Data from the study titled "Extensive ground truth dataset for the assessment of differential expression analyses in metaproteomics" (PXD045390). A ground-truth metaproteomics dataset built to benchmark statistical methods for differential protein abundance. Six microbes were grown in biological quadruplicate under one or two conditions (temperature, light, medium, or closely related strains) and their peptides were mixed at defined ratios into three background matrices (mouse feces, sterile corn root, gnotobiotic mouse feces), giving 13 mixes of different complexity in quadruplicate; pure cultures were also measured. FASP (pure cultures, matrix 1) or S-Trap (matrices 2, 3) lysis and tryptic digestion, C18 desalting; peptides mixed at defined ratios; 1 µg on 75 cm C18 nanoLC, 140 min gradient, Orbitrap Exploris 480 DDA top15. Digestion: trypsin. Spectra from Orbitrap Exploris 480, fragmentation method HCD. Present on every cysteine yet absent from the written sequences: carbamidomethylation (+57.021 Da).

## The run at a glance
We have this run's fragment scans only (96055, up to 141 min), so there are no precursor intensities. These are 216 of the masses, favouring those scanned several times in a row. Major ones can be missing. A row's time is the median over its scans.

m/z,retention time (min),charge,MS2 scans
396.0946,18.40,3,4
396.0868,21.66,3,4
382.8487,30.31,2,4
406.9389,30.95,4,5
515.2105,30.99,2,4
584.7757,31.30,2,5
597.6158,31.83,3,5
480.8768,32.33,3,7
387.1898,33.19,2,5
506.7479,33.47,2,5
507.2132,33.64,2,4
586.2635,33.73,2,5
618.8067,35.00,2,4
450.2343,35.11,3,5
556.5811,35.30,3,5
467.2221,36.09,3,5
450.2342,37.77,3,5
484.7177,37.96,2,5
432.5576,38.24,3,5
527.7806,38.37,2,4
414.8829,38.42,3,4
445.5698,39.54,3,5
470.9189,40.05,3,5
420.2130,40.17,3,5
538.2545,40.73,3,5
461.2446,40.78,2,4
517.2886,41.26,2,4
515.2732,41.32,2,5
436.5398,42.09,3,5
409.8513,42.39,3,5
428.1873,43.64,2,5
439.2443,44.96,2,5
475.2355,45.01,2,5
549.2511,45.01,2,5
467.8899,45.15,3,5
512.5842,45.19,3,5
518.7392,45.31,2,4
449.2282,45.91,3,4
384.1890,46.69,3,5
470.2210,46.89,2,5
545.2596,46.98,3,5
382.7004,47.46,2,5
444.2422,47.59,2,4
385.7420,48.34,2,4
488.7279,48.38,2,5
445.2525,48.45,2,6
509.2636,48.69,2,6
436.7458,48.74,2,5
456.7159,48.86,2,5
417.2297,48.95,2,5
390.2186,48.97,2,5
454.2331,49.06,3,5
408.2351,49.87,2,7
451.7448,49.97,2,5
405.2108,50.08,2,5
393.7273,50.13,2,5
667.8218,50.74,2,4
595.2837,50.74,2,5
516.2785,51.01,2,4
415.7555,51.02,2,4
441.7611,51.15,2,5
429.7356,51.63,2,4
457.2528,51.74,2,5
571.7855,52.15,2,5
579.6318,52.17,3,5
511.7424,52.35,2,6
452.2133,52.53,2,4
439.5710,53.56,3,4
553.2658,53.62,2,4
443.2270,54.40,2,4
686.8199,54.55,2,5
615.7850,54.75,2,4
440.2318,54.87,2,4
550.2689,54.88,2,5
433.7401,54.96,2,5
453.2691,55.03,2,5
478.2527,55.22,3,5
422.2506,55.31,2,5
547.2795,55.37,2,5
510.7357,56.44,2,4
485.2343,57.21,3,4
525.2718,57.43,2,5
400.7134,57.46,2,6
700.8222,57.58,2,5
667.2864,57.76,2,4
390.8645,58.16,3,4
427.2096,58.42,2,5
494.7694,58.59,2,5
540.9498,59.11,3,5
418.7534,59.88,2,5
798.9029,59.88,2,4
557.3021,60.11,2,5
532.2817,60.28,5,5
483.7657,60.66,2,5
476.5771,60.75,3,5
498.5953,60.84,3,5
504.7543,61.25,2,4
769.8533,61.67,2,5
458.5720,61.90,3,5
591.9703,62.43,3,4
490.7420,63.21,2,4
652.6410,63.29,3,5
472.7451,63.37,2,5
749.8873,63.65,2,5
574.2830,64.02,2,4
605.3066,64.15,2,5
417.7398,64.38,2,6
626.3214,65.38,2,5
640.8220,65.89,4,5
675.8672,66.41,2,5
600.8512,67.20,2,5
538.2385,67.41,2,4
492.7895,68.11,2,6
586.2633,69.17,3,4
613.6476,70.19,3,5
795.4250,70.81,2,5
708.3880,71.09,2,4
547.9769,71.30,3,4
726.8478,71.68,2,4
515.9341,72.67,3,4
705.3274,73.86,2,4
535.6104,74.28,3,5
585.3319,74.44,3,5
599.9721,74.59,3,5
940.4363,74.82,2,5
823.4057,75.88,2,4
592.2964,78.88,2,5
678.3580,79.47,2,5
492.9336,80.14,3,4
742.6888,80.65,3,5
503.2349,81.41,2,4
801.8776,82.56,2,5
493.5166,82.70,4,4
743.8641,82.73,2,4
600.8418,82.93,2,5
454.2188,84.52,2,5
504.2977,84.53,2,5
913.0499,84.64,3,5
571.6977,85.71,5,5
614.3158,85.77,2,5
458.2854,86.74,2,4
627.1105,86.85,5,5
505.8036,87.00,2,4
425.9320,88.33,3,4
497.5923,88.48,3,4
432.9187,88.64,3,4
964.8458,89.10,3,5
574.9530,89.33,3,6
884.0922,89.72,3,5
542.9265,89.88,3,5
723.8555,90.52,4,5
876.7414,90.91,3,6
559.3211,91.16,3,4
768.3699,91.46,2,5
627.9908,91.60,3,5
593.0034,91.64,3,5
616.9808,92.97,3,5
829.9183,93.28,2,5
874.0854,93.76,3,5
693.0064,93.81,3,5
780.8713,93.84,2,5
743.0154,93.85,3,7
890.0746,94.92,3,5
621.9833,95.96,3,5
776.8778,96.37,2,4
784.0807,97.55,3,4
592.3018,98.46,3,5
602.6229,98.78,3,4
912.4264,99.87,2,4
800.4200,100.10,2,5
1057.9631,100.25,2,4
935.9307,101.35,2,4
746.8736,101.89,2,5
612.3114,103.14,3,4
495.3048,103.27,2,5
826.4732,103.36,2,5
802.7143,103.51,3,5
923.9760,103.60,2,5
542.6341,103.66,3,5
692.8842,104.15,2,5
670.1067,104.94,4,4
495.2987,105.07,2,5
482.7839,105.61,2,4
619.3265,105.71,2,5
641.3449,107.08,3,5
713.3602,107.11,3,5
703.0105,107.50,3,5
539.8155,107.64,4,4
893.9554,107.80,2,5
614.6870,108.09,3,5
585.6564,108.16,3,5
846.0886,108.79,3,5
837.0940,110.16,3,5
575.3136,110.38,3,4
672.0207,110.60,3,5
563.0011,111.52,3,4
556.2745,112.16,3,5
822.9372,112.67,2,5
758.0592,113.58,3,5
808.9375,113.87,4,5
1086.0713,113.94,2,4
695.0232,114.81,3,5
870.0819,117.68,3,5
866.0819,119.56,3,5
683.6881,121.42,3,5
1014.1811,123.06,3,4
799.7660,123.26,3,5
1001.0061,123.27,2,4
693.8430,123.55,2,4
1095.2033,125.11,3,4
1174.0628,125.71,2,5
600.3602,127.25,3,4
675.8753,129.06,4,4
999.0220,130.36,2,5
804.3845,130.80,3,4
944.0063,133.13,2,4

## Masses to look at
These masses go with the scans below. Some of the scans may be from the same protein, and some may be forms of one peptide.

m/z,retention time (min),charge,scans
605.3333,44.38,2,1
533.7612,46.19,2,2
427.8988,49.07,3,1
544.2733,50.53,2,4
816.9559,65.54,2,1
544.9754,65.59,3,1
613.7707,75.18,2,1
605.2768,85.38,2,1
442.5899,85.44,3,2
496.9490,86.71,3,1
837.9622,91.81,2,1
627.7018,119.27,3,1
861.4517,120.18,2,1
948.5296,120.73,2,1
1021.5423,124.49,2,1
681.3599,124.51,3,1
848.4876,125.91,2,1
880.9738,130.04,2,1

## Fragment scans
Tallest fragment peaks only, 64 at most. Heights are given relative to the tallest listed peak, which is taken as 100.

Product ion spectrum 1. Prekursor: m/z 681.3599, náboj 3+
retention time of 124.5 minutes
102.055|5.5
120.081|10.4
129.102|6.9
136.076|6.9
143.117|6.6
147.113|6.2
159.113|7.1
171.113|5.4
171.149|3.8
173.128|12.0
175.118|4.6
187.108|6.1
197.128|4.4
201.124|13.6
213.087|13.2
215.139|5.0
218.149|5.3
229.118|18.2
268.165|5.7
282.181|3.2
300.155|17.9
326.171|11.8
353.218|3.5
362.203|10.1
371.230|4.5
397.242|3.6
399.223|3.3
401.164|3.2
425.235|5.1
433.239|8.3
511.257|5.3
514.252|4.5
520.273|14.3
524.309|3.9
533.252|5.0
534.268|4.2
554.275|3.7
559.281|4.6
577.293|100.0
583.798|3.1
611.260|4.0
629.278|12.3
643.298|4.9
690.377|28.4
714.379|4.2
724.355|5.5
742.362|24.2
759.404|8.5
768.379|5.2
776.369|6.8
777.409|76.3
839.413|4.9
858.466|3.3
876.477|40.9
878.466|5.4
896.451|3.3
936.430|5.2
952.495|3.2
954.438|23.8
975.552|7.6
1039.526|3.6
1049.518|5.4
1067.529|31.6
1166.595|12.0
Assignments:
m/z 147.11: y1 +K
m/z 218.15: y2 +A
m/z 362.20: y4 +GS
m/z 433.24: y5 +A
m/z 520.27: y6 +S
m/z 577.29: y7 +G
m/z 690.38: y8 +L
m/z 777.41: y9 +S
m/z 876.48: y10 +V
m/z 975.55: y11 +V
m/z 229.12: b2 +LD
m/z 300.16: b3 +A
m/z 399.22: b4 +V
m/z 514.25: b5 +D
m/z 629.28: b6 +D
m/z 742.36: b7 +L
m/z 839.41: b8 +P
m/z 954.44: b9 +D
m/z 1067.53: b10 +L
m/z 1166.60: b11 +V
m/z 129.10: y1-H2O
m/z 559.28: y7-H2O
m/z 759.40: y9-H2O
m/z 858.47: y10-H2O
m/z 611.26: b6-H2O
m/z 724.36: b7-H2O
m/z 936.43: b9-H2O
m/z 1049.52: b10-H2O
m/z 201.12: a2
m/z 371.23: a4
m/z 1039.53: a10
m/z 143.12: int(AV-CO)
m/z 159.11: int(VS-CO)
m/z 171.11: int(AV)
m/z 187.11: int(VS)
m/z 213.09: int(PD)
m/z 326.17: int(DLP)
m/z 401.16: int(DAVD)
m/z 524.31: int(PDLVV)
Possible peptides:
1. LDAVDDLPDLVVSLGSAGSAK: very high
Source protein: Nucleoside phosphorylase domain-containing protein (RL0316, Q1MMJ6, Rhizobium johnstonii)

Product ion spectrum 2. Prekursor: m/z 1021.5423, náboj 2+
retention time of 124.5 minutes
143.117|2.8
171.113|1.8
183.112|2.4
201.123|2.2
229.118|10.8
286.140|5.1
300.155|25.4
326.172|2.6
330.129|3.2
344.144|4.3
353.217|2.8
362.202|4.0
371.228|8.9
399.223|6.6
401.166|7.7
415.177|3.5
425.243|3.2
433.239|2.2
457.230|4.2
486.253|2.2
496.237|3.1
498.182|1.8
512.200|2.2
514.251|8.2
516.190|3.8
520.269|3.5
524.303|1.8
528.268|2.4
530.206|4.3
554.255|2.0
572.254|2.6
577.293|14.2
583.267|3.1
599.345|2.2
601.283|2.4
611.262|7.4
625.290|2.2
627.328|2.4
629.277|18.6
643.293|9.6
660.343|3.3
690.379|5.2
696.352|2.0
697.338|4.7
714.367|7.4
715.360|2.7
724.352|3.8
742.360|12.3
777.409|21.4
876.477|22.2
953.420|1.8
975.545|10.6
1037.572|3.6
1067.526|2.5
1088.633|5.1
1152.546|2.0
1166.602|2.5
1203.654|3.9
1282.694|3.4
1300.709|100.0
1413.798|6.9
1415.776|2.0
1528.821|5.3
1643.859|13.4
Same neutral mass as scan 1, in a different charge state and at about the same time. Recurring here: scan 1's y4, y5, y6, y7, y8, y9, y10 and y11.
Assignments:
m/z 362.20: y4
m/z 433.24: y5 +A
m/z 520.27: y6 +S
m/z 577.29: y7 +G
m/z 690.38: y8 +L
m/z 777.41: y9 +S
m/z 876.48: y10 +V
m/z 975.55: y11 +V
m/z 1088.63: y12 +L
m/z 1203.65: y13 +D
m/z 1300.71: y14 +P
m/z 1413.80: y15 +L
m/z 1528.82: y16 +D
m/z 1643.86: y17 +D
m/z 229.12: b2 +LD
m/z 300.16: b3 +A
m/z 399.22: b4 +V
m/z 514.25: b5 +D
m/z 629.28: b6 +D
m/z 742.36: b7 +L
m/z 1067.53: b10 +PDL
m/z 1166.60: b11 +V
m/z 1282.69: y14-H2O
m/z 496.24: b5-H2O
m/z 611.26: b6-H2O
m/z 724.35: b7-H2O
m/z 201.12: a2
m/z 371.23: a4
m/z 486.25: a5
m/z 601.28: a6
m/z 714.37: a7
m/z 143.12: int(AV-CO)
m/z 171.11: int(AV)
m/z 286.14: int(DAV)
m/z 326.17: int(DLP)
m/z 330.13: int(VDD)
m/z 344.14: int(DDL)
m/z 401.17: int(DAVD)
Possible peptides:
1. LDAVDDLPDLVVSLGSAGSAK: very high
Source protein: Nucleoside phosphorylase domain-containing protein (RL0316, Q1MMJ6, Rhizobium johnstonii)

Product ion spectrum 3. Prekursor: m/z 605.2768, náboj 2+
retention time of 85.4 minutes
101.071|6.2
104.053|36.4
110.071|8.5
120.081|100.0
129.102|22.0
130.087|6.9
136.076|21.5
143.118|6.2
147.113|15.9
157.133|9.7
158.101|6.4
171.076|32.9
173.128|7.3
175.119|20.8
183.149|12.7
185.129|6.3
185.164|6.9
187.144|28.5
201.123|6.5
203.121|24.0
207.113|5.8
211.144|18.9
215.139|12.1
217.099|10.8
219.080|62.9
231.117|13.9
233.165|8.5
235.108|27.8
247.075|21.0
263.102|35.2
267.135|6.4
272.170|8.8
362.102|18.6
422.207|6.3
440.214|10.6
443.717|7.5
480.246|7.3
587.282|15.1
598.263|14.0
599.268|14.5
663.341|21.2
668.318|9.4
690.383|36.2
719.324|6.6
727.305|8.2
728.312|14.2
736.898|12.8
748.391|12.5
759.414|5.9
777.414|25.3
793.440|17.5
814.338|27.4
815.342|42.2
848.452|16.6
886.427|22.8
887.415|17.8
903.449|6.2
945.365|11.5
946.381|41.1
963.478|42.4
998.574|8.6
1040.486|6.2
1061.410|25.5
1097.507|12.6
Assignments:
m/z 147.11: y1 +K
m/z 480.25: y4 +GFE
m/z 690.38: y6 +PL
m/z 777.41: y7 +S
m/z 848.45: y8 +A
m/z 963.48: y9 +D
m/z 247.08: b2 +DM
m/z 362.10: b3 +D
m/z 129.10: y1-H2O
m/z 130.09: y1-NH3
m/z 219.08: a2
m/z 104.05: M immonium
m/z 120.08: F immonium
Possible peptides:
1. DMDASPLGFEK: very high
Source protein: Nucleoside phosphorylase domain-containing protein (RL0316, Q1MMJ6, Rhizobium johnstonii)

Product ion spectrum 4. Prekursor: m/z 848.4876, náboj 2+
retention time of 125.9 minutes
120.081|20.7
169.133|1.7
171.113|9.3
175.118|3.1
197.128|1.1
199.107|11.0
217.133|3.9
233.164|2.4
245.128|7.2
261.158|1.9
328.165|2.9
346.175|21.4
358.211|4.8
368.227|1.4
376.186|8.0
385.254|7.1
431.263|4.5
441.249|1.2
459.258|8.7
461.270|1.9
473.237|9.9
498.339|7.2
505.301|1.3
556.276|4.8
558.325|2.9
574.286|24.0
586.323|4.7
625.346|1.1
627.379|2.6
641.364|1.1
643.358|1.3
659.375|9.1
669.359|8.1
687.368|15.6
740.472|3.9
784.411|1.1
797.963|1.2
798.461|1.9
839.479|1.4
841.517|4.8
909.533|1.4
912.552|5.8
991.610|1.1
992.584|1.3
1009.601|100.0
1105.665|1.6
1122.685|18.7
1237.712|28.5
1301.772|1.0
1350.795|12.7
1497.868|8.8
Assignments:
m/z 175.12: y1 +R
m/z 385.25: y3 +PL
m/z 498.34: y4 +L
m/z 627.38: y5 +E
m/z 740.47: y6 +L
m/z 841.52: y7 +T
m/z 912.55: y8 +A
m/z 1009.60: y9 +P
m/z 505.30: y9 2+
m/z 1122.69: y10 +L
m/z 1237.71: y11 +D
m/z 1350.80: y12 +L
m/z 1497.87: y13 +F
m/z 797.96: y14 2+ +P
m/z 199.11: b2 +TP
m/z 346.18: b3 +F
m/z 459.26: b4 +L
m/z 574.29: b5 +D
m/z 687.37: b6 +L
m/z 368.23: y3-NH3
m/z 992.58: y9-NH3
m/z 1105.67: y10-NH3
m/z 328.17: b3-H2O
m/z 441.25: b4-H2O
m/z 556.28: b5-H2O
m/z 669.36: b6-H2O
m/z 171.11: a2
m/z 431.26: a4
m/z 659.38: a6
m/z 839.48: precursor-H2O 2+
m/z 217.13: int(PF-CO)
m/z 233.16: int(FL-CO)
m/z 245.13: int(PF)
m/z 261.16: int(FL)
m/z 358.21: int(PFL)
m/z 376.19: int(FLD)
m/z 473.24: int(PFLD)
m/z 586.32: int(PFLDL)
m/z 120.08: F immonium
m/z 798.46: y14 2+ 13C
Possible peptides:
1. TPFLDLPATLELPLR: very high
Source protein: Nucleoside phosphorylase domain-containing protein (RL0316, Q1MMJ6, Rhizobium johnstonii)

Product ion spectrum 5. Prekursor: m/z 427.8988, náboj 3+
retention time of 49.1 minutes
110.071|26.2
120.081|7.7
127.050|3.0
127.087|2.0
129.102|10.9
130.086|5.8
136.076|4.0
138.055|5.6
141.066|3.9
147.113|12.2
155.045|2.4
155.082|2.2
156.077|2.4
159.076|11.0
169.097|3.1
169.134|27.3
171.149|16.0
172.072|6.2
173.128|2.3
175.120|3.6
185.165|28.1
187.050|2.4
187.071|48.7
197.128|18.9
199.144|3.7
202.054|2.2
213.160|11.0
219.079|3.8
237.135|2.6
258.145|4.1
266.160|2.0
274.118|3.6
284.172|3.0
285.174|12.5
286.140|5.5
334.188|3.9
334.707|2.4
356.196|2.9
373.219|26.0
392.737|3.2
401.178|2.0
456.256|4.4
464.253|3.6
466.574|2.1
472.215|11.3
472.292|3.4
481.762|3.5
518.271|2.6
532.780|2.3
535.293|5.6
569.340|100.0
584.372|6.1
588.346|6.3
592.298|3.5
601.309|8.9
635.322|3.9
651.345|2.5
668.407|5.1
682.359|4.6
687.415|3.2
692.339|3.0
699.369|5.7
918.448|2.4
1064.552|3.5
Assignments: -
Possible peptides: none found

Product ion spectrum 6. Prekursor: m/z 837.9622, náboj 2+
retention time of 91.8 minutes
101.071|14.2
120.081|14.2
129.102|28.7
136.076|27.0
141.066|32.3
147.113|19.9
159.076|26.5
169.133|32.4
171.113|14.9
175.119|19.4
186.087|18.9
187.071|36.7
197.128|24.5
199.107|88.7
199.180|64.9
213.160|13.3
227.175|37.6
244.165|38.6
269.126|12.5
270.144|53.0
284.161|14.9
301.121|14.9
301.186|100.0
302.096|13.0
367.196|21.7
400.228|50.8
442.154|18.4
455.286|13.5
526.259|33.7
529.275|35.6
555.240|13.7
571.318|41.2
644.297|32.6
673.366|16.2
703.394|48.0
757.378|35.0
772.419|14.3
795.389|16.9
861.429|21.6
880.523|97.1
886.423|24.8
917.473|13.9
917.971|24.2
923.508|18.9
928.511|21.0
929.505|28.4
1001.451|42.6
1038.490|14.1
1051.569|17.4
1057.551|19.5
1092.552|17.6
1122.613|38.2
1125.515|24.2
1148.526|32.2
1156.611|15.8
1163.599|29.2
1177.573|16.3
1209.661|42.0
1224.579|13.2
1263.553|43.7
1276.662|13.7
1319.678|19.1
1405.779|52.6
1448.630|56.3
Assignments:
m/z 147.11: y1 +K
m/z 244.17: y2 +P
m/z 571.32: y5 +AQQ
m/z 880.52: y8 +PLV
m/z 1209.66: y11 +SNQ
m/z 1405.78: y13 +PV
m/z 703.39: y13 2+
m/z 199.11: b2 +[+42.0106]-GV
m/z 270.14: b3 +A
m/z 367.20: b4 +P
m/z 129.10: y1-H2O
m/z 171.11: a2
m/z 284.16: int(PVS)
m/z 526.26: int(PVSNQ)
m/z 101.07: Q immonium
Possible peptides:
1. [+42.0106]-GVAPVSNQPLVAQQPK: very high
Source protein: NADH-quinone oxidoreductase subunit B (nuoB, Q1MIL4, Rhizobium johnstonii)
Probably co-isolated: ILGQDFDELDEPQR [z=2] - y1 175.12, b2 227.18, y3 400.23, y4 529.28, y5 644.30, y6 757.38, y7 886.42, y8 1001.45, y9 1148.53, y10 1263.55, y12 1448.63

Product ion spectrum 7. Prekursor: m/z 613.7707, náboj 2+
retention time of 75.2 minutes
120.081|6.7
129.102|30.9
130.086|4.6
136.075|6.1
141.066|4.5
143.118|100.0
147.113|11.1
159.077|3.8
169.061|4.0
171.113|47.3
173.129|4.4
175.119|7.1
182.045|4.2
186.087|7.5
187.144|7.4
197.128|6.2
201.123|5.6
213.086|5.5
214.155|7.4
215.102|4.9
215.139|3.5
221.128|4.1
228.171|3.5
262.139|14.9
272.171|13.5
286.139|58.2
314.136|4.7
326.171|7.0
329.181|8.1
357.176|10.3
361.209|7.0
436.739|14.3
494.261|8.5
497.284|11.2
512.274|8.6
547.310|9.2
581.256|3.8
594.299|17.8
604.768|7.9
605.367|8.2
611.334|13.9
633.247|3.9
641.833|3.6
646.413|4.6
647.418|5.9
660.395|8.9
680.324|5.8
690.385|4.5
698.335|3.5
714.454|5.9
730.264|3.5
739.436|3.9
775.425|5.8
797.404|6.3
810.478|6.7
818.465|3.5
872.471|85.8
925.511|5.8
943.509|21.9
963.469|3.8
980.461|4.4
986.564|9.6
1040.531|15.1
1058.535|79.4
Assignments: -
Possible peptides: unknown

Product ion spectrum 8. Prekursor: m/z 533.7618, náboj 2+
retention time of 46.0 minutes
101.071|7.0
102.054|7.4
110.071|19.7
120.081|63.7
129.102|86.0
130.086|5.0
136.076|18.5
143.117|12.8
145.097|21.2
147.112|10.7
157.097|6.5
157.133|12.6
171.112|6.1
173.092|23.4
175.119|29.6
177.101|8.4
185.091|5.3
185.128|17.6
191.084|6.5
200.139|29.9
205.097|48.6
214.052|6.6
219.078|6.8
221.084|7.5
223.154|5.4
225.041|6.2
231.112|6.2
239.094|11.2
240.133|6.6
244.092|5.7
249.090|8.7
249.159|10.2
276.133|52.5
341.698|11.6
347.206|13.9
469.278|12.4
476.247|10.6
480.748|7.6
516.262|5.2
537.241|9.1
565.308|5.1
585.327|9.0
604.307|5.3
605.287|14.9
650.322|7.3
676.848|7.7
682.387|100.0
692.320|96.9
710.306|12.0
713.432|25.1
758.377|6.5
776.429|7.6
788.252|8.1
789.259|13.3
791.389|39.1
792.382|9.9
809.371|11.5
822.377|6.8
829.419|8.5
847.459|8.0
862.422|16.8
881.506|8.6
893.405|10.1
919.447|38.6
Assignments:
m/z 175.12: y1 +R
m/z 347.21: y3 +TA
m/z 476.25: y4 +E
m/z 605.29: y5 +E
m/z 692.32: y6 +S
m/z 791.39: y7 +V
m/z 862.42: y8 +A
m/z 919.45: y9 +G
m/z 205.10: b2 +FG
m/z 276.13: b3 +A
m/z 177.10: a2
m/z 102.05: E immonium
m/z 120.08: F immonium
Possible peptides:
1. FGAVSEETAR: very high
Source protein: Competence/damage inducible protein (RL2253, Q1MH22, Rhizobium johnstonii)

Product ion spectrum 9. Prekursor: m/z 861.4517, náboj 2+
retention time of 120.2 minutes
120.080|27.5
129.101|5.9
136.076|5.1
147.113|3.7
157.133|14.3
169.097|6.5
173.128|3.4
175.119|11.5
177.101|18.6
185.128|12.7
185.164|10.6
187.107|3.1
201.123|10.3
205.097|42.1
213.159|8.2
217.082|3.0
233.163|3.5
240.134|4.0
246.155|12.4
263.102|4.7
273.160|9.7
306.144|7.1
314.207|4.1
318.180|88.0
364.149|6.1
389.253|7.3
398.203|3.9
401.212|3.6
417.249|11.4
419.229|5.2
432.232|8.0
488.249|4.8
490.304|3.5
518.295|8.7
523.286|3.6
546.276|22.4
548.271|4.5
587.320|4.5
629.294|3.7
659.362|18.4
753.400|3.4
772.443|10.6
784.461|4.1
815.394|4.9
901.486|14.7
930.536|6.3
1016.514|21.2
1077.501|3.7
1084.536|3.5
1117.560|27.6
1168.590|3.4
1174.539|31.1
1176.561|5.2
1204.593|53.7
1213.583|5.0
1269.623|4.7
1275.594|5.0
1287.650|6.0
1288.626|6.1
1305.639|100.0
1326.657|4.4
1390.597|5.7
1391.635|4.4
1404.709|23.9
Assignments:
m/z 175.12: y1 +R
m/z 246.16: y2 +A
m/z 432.23: y3 +W
m/z 546.28: y4 +N
m/z 659.36: y5 +I
m/z 772.44: y6 +L
m/z 901.49: y7 +E
m/z 1016.51: y8 +D
m/z 1117.56: y9 +T
m/z 1204.59: y10 +S
m/z 1305.64: y11 +T
m/z 1404.71: y12 +V
m/z 205.10: b2 +GF
m/z 318.18: b3 +L
m/z 417.25: b4 +V
m/z 518.30: b5 +T
m/z 587.32: b6-H2O
m/z 177.10: a2
m/z 389.25: a4
m/z 490.30: a5
m/z 173.13: int(VT-CO)
m/z 185.16: int(LV-CO)
m/z 201.12: int(VT)
m/z 213.16: int(LV)
m/z 217.08: int(TD)
m/z 314.21: int(LVT)
m/z 120.08: F immonium
Possible peptides:
1. GFLVTSTDELINWAR: high
Source protein: NADH-quinone oxidoreductase subunit B (nuoB, Q1MIL4, Rhizobium johnstonii)
Probably co-isolated: ALFDTPFDYESFAAK [z=2] - y1 147.11, b2 185.13, y5 523.29, b5 548.27, y7 815.39, y10 1174.54

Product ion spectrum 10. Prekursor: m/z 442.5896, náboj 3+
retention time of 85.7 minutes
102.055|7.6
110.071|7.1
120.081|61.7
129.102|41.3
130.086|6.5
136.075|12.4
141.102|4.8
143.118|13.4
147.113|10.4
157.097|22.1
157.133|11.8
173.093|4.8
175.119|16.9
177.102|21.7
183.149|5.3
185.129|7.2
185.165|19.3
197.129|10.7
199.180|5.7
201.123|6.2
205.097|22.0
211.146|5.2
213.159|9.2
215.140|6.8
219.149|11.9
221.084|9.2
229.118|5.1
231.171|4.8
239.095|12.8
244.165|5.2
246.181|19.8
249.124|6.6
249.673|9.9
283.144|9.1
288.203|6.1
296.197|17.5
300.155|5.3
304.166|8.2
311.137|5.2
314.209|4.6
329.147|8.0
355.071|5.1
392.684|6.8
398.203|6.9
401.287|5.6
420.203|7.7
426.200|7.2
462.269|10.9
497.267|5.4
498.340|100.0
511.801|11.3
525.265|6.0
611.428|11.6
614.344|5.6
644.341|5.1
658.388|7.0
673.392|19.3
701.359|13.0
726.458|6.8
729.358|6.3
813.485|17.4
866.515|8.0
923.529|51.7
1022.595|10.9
Assignments: -
Possible peptides: no confident match

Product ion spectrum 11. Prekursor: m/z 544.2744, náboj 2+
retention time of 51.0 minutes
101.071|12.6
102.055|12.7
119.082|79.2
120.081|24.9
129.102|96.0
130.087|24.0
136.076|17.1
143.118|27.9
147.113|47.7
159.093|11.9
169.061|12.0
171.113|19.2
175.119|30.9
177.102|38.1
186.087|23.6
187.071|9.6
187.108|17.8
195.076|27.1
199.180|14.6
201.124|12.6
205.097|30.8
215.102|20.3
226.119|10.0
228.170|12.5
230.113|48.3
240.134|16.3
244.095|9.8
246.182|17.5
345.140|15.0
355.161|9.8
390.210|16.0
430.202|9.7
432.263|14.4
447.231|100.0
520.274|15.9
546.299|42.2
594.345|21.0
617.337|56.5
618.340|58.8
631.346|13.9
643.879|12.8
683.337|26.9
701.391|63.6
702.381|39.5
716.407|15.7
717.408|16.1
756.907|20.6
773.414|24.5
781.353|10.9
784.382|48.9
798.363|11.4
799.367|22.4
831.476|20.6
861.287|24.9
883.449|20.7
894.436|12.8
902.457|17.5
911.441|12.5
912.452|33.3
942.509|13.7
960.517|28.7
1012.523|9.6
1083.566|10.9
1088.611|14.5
Assignments:
m/z 147.11: y1 +K
m/z 520.27: y5
m/z 683.34: y6 +Y
m/z 784.38: y7 +T
m/z 883.45: y8 +V
m/z 205.10: b2 +GF
m/z 129.10: y1-H2O
m/z 130.09: y1-NH3
m/z 201.12: y2-NH3
m/z 177.10: a2
m/z 120.08: F immonium
m/z 136.08: Y immonium
Possible peptides:
1. GFVTYTNSAK: very high
Source protein: Competence/damage inducible protein (RL2253, Q1MH22, Rhizobium johnstonii)
Probably co-isolated: EKPQEGEIVAVGSGAR [z=3] - y1 175.12, y4 390.21, y5 447.23, y6 546.30, y7 617.34, y8 716.41, b7 798.36, b8 911.44

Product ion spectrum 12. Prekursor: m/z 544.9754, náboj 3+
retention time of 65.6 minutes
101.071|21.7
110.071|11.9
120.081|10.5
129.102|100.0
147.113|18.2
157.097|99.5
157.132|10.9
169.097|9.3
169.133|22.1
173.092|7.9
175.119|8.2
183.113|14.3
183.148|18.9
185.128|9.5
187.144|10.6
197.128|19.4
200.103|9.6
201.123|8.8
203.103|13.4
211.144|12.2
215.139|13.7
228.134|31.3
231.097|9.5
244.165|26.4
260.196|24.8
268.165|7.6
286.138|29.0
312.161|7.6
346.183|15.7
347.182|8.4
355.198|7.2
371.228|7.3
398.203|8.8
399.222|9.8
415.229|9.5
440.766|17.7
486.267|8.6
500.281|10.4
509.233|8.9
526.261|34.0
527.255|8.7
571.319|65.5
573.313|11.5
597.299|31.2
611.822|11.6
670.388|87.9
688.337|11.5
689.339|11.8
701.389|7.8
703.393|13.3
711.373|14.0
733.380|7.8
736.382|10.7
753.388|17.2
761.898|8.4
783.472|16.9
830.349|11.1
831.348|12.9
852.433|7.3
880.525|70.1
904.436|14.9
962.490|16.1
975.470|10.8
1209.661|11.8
Against scan 6, the neutral mass is about 42.01 Da lighter. The peaks in common include scan 6's y1, y2, y5, y8, y11 and y13 2+. Shifted by that mass: scan 6's b2 to 157.10, b3 to 228.13.
Assignments:
m/z 147.11: y1 +K
m/z 244.17: y2 +P
m/z 500.28: y4 +QQ
m/z 571.32: y5 +A
m/z 670.39: y6 +V
m/z 783.47: y7 +L
m/z 880.53: y8 +P
m/z 440.77: y8 2+
m/z 1209.66: y11 +SNQ
m/z 703.39: y13 2+ +PV
m/z 157.10: b2 +GV
m/z 228.13: b3 +A
m/z 753.39: b8
m/z 355.20: y3-NH3
m/z 129.10: a2
m/z 169.10: int(AP)
m/z 169.13: int(PV-CO)
m/z 183.15: int(PL-CO)
m/z 197.13: int(PV)
m/z 200.10: int(AQ)
m/z 211.14: int(PL)
m/z 268.17: int(VAP)
m/z 398.20: int(PVSN)
m/z 526.26: int(PVSNQ)
m/z 101.07: Q immonium
Possible peptides:
1. GVAPVSNQPLVAQQPK: very high
Source protein: NADH-quinone oxidoreductase subunit B (nuoB, Q1MIL4, Rhizobium johnstonii)
Probably co-isolated: DGKGEIDDIDNLGNR [z=3] - y1 175.12, y3 346.18, y5 573.31, y6 688.34, b8 830.35

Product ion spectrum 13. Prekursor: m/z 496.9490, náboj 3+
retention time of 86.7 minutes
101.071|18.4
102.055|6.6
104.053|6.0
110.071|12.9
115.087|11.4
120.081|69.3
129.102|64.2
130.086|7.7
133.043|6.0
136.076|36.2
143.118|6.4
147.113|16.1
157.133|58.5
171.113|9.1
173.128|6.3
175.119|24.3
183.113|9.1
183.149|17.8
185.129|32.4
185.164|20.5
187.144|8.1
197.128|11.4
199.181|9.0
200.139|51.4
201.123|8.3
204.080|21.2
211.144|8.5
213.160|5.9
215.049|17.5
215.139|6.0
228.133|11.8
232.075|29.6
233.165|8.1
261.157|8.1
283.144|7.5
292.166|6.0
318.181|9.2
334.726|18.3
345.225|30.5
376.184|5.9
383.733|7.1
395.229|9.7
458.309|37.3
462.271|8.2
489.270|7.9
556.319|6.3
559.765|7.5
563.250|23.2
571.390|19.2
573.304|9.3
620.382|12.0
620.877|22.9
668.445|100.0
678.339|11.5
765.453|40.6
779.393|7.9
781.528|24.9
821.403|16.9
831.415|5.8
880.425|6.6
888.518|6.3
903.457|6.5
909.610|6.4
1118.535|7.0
Assignments:
m/z 175.12: y1 +R
m/z 345.23: y3 +GL
m/z 458.31: y4 +I
m/z 571.39: y5 +L
m/z 668.45: y6 +P
m/z 334.73: y6 2+
m/z 781.53: y7 +L
m/z 232.08: b2 +AC
m/z 821.40: b7
m/z 620.88: y11-NH3 2+
m/z 204.08: a2
m/z 462.27: int(GYKL)
m/z 101.07: Q immonium
m/z 133.04: C(cam) immonium
m/z 136.08: Y immonium
Possible peptides:
1. ACQGYKLPLIGLR: very high
Source protein: Nucleoside phosphorylase domain-containing protein (RL0316, Q1MMJ6, Rhizobium johnstonii)

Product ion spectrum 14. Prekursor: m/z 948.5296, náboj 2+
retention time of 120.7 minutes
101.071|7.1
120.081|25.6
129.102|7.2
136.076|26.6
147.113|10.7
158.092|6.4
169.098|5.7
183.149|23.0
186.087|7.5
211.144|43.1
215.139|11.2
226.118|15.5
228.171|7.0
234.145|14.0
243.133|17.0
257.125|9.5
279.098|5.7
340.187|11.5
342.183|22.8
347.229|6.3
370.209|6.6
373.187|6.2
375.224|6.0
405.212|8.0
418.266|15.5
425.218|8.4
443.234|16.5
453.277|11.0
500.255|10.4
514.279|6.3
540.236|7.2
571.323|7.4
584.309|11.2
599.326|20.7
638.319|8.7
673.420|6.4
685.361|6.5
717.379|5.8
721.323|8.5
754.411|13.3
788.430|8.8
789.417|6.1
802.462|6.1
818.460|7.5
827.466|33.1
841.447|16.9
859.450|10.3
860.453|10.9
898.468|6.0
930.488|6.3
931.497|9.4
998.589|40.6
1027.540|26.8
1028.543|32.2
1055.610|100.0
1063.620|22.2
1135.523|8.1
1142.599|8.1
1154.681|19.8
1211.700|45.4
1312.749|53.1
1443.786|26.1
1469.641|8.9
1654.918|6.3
Assignments:
m/z 147.11: y1 +K
m/z 234.15: y2 +S
m/z 347.23: y3 +L
m/z 418.27: y4 +A
m/z 673.42: y7 +AAI
m/z 802.46: y8 +E
m/z 998.59: y10 +PV
m/z 1055.61: y11 +G
m/z 1154.68: y12 +V
m/z 1211.70: y13 +G
m/z 1312.75: y14 +T
m/z 1443.79: y15 +M
m/z 827.47: y17 2+ +PL
m/z 243.13: b2 +IE
m/z 340.19: b3 +P
m/z 584.31: b5 +LM
m/z 685.36: b6 +T
m/z 841.45: b8 +GV
m/z 898.47: b9 +G
m/z 129.10: y1-H2O
m/z 818.46: y17-H2O 2+
m/z 215.14: a2
m/z 183.15: int(PL-CO)
m/z 211.14: int(PL)
m/z 342.18: int(PLM)
m/z 443.23: int(PLMT)
m/z 500.26: int(PLMTG)
m/z 599.33: int(PLMTGV)
Possible peptides:
1. IEPLMTGVGPVEAAIALSK: very high
Source protein: Nucleoside phosphorylase domain-containing protein (RL0316, Q1MMJ6, Rhizobium johnstonii)

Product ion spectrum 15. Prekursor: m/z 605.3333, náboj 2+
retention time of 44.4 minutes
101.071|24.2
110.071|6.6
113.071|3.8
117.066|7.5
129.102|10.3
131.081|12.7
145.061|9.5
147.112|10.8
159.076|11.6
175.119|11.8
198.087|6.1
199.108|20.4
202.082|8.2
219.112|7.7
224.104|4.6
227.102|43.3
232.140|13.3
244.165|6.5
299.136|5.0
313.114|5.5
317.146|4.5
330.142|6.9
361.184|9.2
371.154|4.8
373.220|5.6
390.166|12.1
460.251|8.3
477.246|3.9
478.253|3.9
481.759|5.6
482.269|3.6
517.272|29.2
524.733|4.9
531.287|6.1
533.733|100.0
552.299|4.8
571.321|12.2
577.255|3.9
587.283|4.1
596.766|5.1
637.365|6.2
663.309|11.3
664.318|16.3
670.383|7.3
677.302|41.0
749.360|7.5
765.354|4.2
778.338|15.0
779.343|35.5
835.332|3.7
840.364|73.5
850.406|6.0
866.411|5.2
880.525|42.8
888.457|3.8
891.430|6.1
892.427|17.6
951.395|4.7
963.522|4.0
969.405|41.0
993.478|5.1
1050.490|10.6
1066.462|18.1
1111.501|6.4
Against scan 12, the neutral mass is about 423.25 Da lighter. Shared peaks include scan 12's y1, y2, y5, y6 and y8. Shifted by that mass: that scan's b8 to 330.14 (b3 here).
Assignments:
m/z 147.11: y1 +K
m/z 244.17: y2 +P
m/z 571.32: y5 +AQQ
m/z 670.38: y6 +V
m/z 880.53: y8 +PL
m/z 202.08: b2 +SN
m/z 330.14: b3 +Q
m/z 129.10: y1-H2O
m/z 482.27: y4-H2O
m/z 313.11: b3-NH3
m/z 101.07: Q immonium
Possible peptides:
1. SNQPLVAQQPK: high
Source protein: NADH-quinone oxidoreductase subunit B (nuoB, Q1MIL4, Rhizobium johnstonii)
Probably co-isolated: GSPEYCGVEGR [z=2] - b2 145.06, y1 175.12, y2 232.14, y3 361.18, b4 371.15, y4 460.25, y5 517.27, y6 677.30, y7 840.36, y8 969.41, y9 1066.46

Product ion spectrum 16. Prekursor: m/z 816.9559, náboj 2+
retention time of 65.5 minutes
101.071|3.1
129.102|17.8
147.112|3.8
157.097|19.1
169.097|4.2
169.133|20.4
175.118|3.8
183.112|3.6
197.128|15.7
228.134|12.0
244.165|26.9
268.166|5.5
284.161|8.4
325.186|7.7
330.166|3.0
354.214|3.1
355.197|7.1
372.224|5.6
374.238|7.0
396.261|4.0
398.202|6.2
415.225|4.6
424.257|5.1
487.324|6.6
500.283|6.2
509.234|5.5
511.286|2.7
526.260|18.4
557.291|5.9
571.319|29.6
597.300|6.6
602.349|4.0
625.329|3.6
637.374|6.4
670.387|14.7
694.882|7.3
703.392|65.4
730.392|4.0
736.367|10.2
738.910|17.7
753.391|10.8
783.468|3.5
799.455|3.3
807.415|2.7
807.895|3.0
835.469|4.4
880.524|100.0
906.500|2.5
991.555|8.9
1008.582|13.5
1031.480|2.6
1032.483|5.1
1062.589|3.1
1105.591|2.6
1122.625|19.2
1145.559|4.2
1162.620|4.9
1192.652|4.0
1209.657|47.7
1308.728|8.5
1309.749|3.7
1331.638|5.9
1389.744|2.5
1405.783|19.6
Same neutral mass as scan 12, in a different charge state and at about the same time. Recurring here: scan 12's y2, y4, y5, y6, y7, y8, y11 and y13 2+.
Assignments:
m/z 147.11: y1 +K
m/z 244.17: y2 +P
m/z 372.22: y3 +Q
m/z 500.28: y4 +Q
m/z 571.32: y5 +A
m/z 670.39: y6 +V
m/z 783.47: y7 +L
m/z 880.52: y8 +P
m/z 1008.58: y9 +Q
m/z 1122.63: y10 +N
m/z 1209.66: y11 +S
m/z 1308.73: y12 +V
m/z 1405.78: y13 +P
m/z 703.39: y13 2+
m/z 738.91: y14 2+ +A
m/z 157.10: b2 +GV
m/z 228.13: b3 +A
m/z 325.19: b4 +P
m/z 424.26: b5 +V
m/z 511.29: b6 +S
m/z 625.33: b7 +N
m/z 753.39: b8 +Q
m/z 1062.59: b11 +PLV
m/z 1389.74: b14 +AQQ
m/z 354.21: y3-H2O
m/z 355.20: y3-NH3
m/z 991.56: y9-NH3
m/z 1105.59: y10-NH3
m/z 694.88: y13-NH3 2+
m/z 730.39: y14-NH3 2+
m/z 736.37: b8-NH3
m/z 129.10: a2
m/z 396.26: a5
m/z 169.10: int(AP)
m/z 169.13: int(PV-CO)
m/z 197.13: int(PV)
m/z 268.17: int(VAP)
m/z 284.16: int(PVS)
m/z 398.20: int(PVSN)
m/z 526.26: int(PVSNQ)
m/z 101.07: Q immonium
Possible peptides:
1. GVAPVSNQPLVAQQPK: very high
Source protein: NADH-quinone oxidoreductase subunit B (nuoB, Q1MIL4, Rhizobium johnstonii)

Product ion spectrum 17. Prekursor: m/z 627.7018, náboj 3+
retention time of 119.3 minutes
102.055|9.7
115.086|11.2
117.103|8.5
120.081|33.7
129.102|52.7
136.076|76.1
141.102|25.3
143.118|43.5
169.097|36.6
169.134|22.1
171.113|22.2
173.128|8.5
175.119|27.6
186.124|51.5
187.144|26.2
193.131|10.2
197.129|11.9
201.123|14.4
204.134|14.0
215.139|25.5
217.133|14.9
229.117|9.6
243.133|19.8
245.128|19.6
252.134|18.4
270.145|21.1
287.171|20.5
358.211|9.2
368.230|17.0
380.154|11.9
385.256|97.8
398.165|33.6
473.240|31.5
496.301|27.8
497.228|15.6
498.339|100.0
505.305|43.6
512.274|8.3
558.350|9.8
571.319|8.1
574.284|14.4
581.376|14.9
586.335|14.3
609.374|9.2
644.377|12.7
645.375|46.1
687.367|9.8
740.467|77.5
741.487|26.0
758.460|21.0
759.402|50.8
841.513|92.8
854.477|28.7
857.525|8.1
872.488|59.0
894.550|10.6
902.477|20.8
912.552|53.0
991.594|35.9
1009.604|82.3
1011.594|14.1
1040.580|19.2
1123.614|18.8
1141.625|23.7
Relative to scan 4, the neutral mass is about 185.12 Da heavier. The peaks in common include scan 4's y1, y3, y4, y6, y7, y8, y9 and y9 2+. Moved by the same mass: scan 4's b4 to 644.38 (b6 here), b5 to 759.40 (b7 here), b6 to 872.49 (b8 here).
Assignments:
m/z 175.12: y1 +R
m/z 385.26: y3 +PL
m/z 193.13: y3 2+
m/z 498.34: y4 +L
m/z 740.47: y6 +LE
m/z 841.51: y7 +T
m/z 912.55: y8 +A
m/z 1009.60: y9 +P
m/z 505.31: y9 2+
m/z 186.12: b2 +GK
m/z 287.17: b3 +T
m/z 644.38: b6 +PFL
m/z 759.40: b7 +D
m/z 872.49: b8 +L
m/z 1040.58: b10 +PA
m/z 1141.63: b11 +T
m/z 571.32: b11 2+
m/z 368.23: y3-NH3
m/z 609.37: y5-H2O
m/z 991.59: y9-H2O
m/z 496.30: y9-H2O 2+
m/z 169.10: b2-NH3
m/z 270.15: b3-NH3
m/z 854.48: b8-H2O
m/z 512.27: b10-NH3 2+
m/z 1123.61: b11-H2O
m/z 187.14: int(TL-CO)
m/z 197.13: int(TL-H2O)
m/z 201.12: int(LD-CO)
m/z 215.14: int(TL)
m/z 217.13: int(PF-CO)
m/z 229.12: int(LD)
m/z 243.13: int(LE)
m/z 245.13: int(PF)
m/z 358.21: int(PFL)
m/z 473.24: int(PFLD)
m/z 102.06: E immonium
m/z 120.08: F immonium
Possible peptides:
1. GKTPFLDLPATLELPLR: very high
Source protein: Nucleoside phosphorylase domain-containing protein (RL0316, Q1MMJ6, Rhizobium johnstonii)

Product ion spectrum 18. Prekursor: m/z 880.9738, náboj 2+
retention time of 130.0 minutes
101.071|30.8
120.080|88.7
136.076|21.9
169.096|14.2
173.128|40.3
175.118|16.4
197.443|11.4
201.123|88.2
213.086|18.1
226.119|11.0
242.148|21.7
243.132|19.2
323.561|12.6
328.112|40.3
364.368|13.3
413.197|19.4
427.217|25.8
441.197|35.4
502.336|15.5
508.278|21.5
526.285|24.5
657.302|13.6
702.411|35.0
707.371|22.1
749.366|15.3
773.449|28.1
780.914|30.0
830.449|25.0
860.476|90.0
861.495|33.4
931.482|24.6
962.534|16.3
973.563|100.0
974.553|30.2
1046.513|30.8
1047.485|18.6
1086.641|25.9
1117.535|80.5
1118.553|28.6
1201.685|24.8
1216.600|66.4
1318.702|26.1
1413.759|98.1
Assignments:
m/z 175.12: y1 +R
m/z 773.45: y7
m/z 860.48: y8 +S
m/z 973.56: y9 +L
m/z 1086.64: y10 +I
m/z 1201.69: y11 +D
m/z 1413.76: y13 +PD
m/z 707.37: y13 2+
m/z 780.91: y14 2+ +F
m/z 201.12: b2 +SL
m/z 173.13: a2
m/z 213.09: int(PD)
m/z 328.11: int(PDD)
m/z 441.20: int(PDDI)
m/z 120.08: F immonium
Possible peptides:
1. SLFPDDILSTAEAIIR: very high
Source protein: a variant or close relative of Competence/damage inducible protein (RL2253, Q1MH22, Rhizobium johnstonii)

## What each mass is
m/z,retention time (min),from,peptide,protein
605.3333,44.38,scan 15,SNQPLVAQQPK,nuoB
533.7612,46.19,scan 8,FGAVSEETAR,Competence/damage inducible protein (Q1MH22)
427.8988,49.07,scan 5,unknown,-
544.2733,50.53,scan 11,GFVTYTNSAK,Competence/damage inducible protein (Q1MH22)
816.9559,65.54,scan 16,GVAPVSNQPLVAQQPK,nuoB
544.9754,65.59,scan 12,GVAPVSNQPLVAQQPK,nuoB
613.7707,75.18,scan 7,unknown,-
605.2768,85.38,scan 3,DMDASPLGFEK,Nucleoside phosphorylase domain-containing protein (Q1MMJ6)
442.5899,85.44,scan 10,unknown,-
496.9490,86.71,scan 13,ACQGYKLPLIGLR,Nucleoside phosphorylase domain-containing protein (Q1MMJ6)
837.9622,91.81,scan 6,[+42.0106]-GVAPVSNQPLVAQQPK,nuoB
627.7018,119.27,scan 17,GKTPFLDLPATLELPLR,Nucleoside phosphorylase domain-containing protein (Q1MMJ6)
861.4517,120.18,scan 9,GFLVTSTDELINWAR,nuoB
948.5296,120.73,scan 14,IEPLMTGVGPVEAAIALSK,Nucleoside phosphorylase domain-containing protein (Q1MMJ6)
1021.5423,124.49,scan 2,LDAVDDLPDLVVSLGSAGSAK,Nucleoside phosphorylase domain-containing protein (Q1MMJ6)
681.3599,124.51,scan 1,LDAVDDLPDLVVSLGSAGSAK,Nucleoside phosphorylase domain-containing protein (Q1MMJ6)
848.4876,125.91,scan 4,TPFLDLPATLELPLR,Nucleoside phosphorylase domain-containing protein (Q1MMJ6)
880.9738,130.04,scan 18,SLFPDDILSTAEAIIR,a variant or close relative of Competence/damage inducible protein (Q1MH22)

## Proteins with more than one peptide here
- Scans 1, 2, 3, 4, 13, 14 and 17: 6 peptides of Nucleoside phosphorylase domain-containing protein (RL0316, Q1MMJ6, Rhizobium johnstonii). These scans cover residues 31-49, 54-74, 90-117 and 156-168 of its 212 residues.
- Scans 6, 9, 12, 15 and 16: 3 peptides of NADH-quinone oxidoreductase subunit B (nuoB, Q1MIL4, Rhizobium johnstonii). These scans cover residues 2-17 and 46-60 of its 194 residues.
- Scans 8, 11 and 18: 3 peptides of Competence/damage inducible protein (RL2253, Q1MH22, Rhizobium johnstonii) or of its close relatives.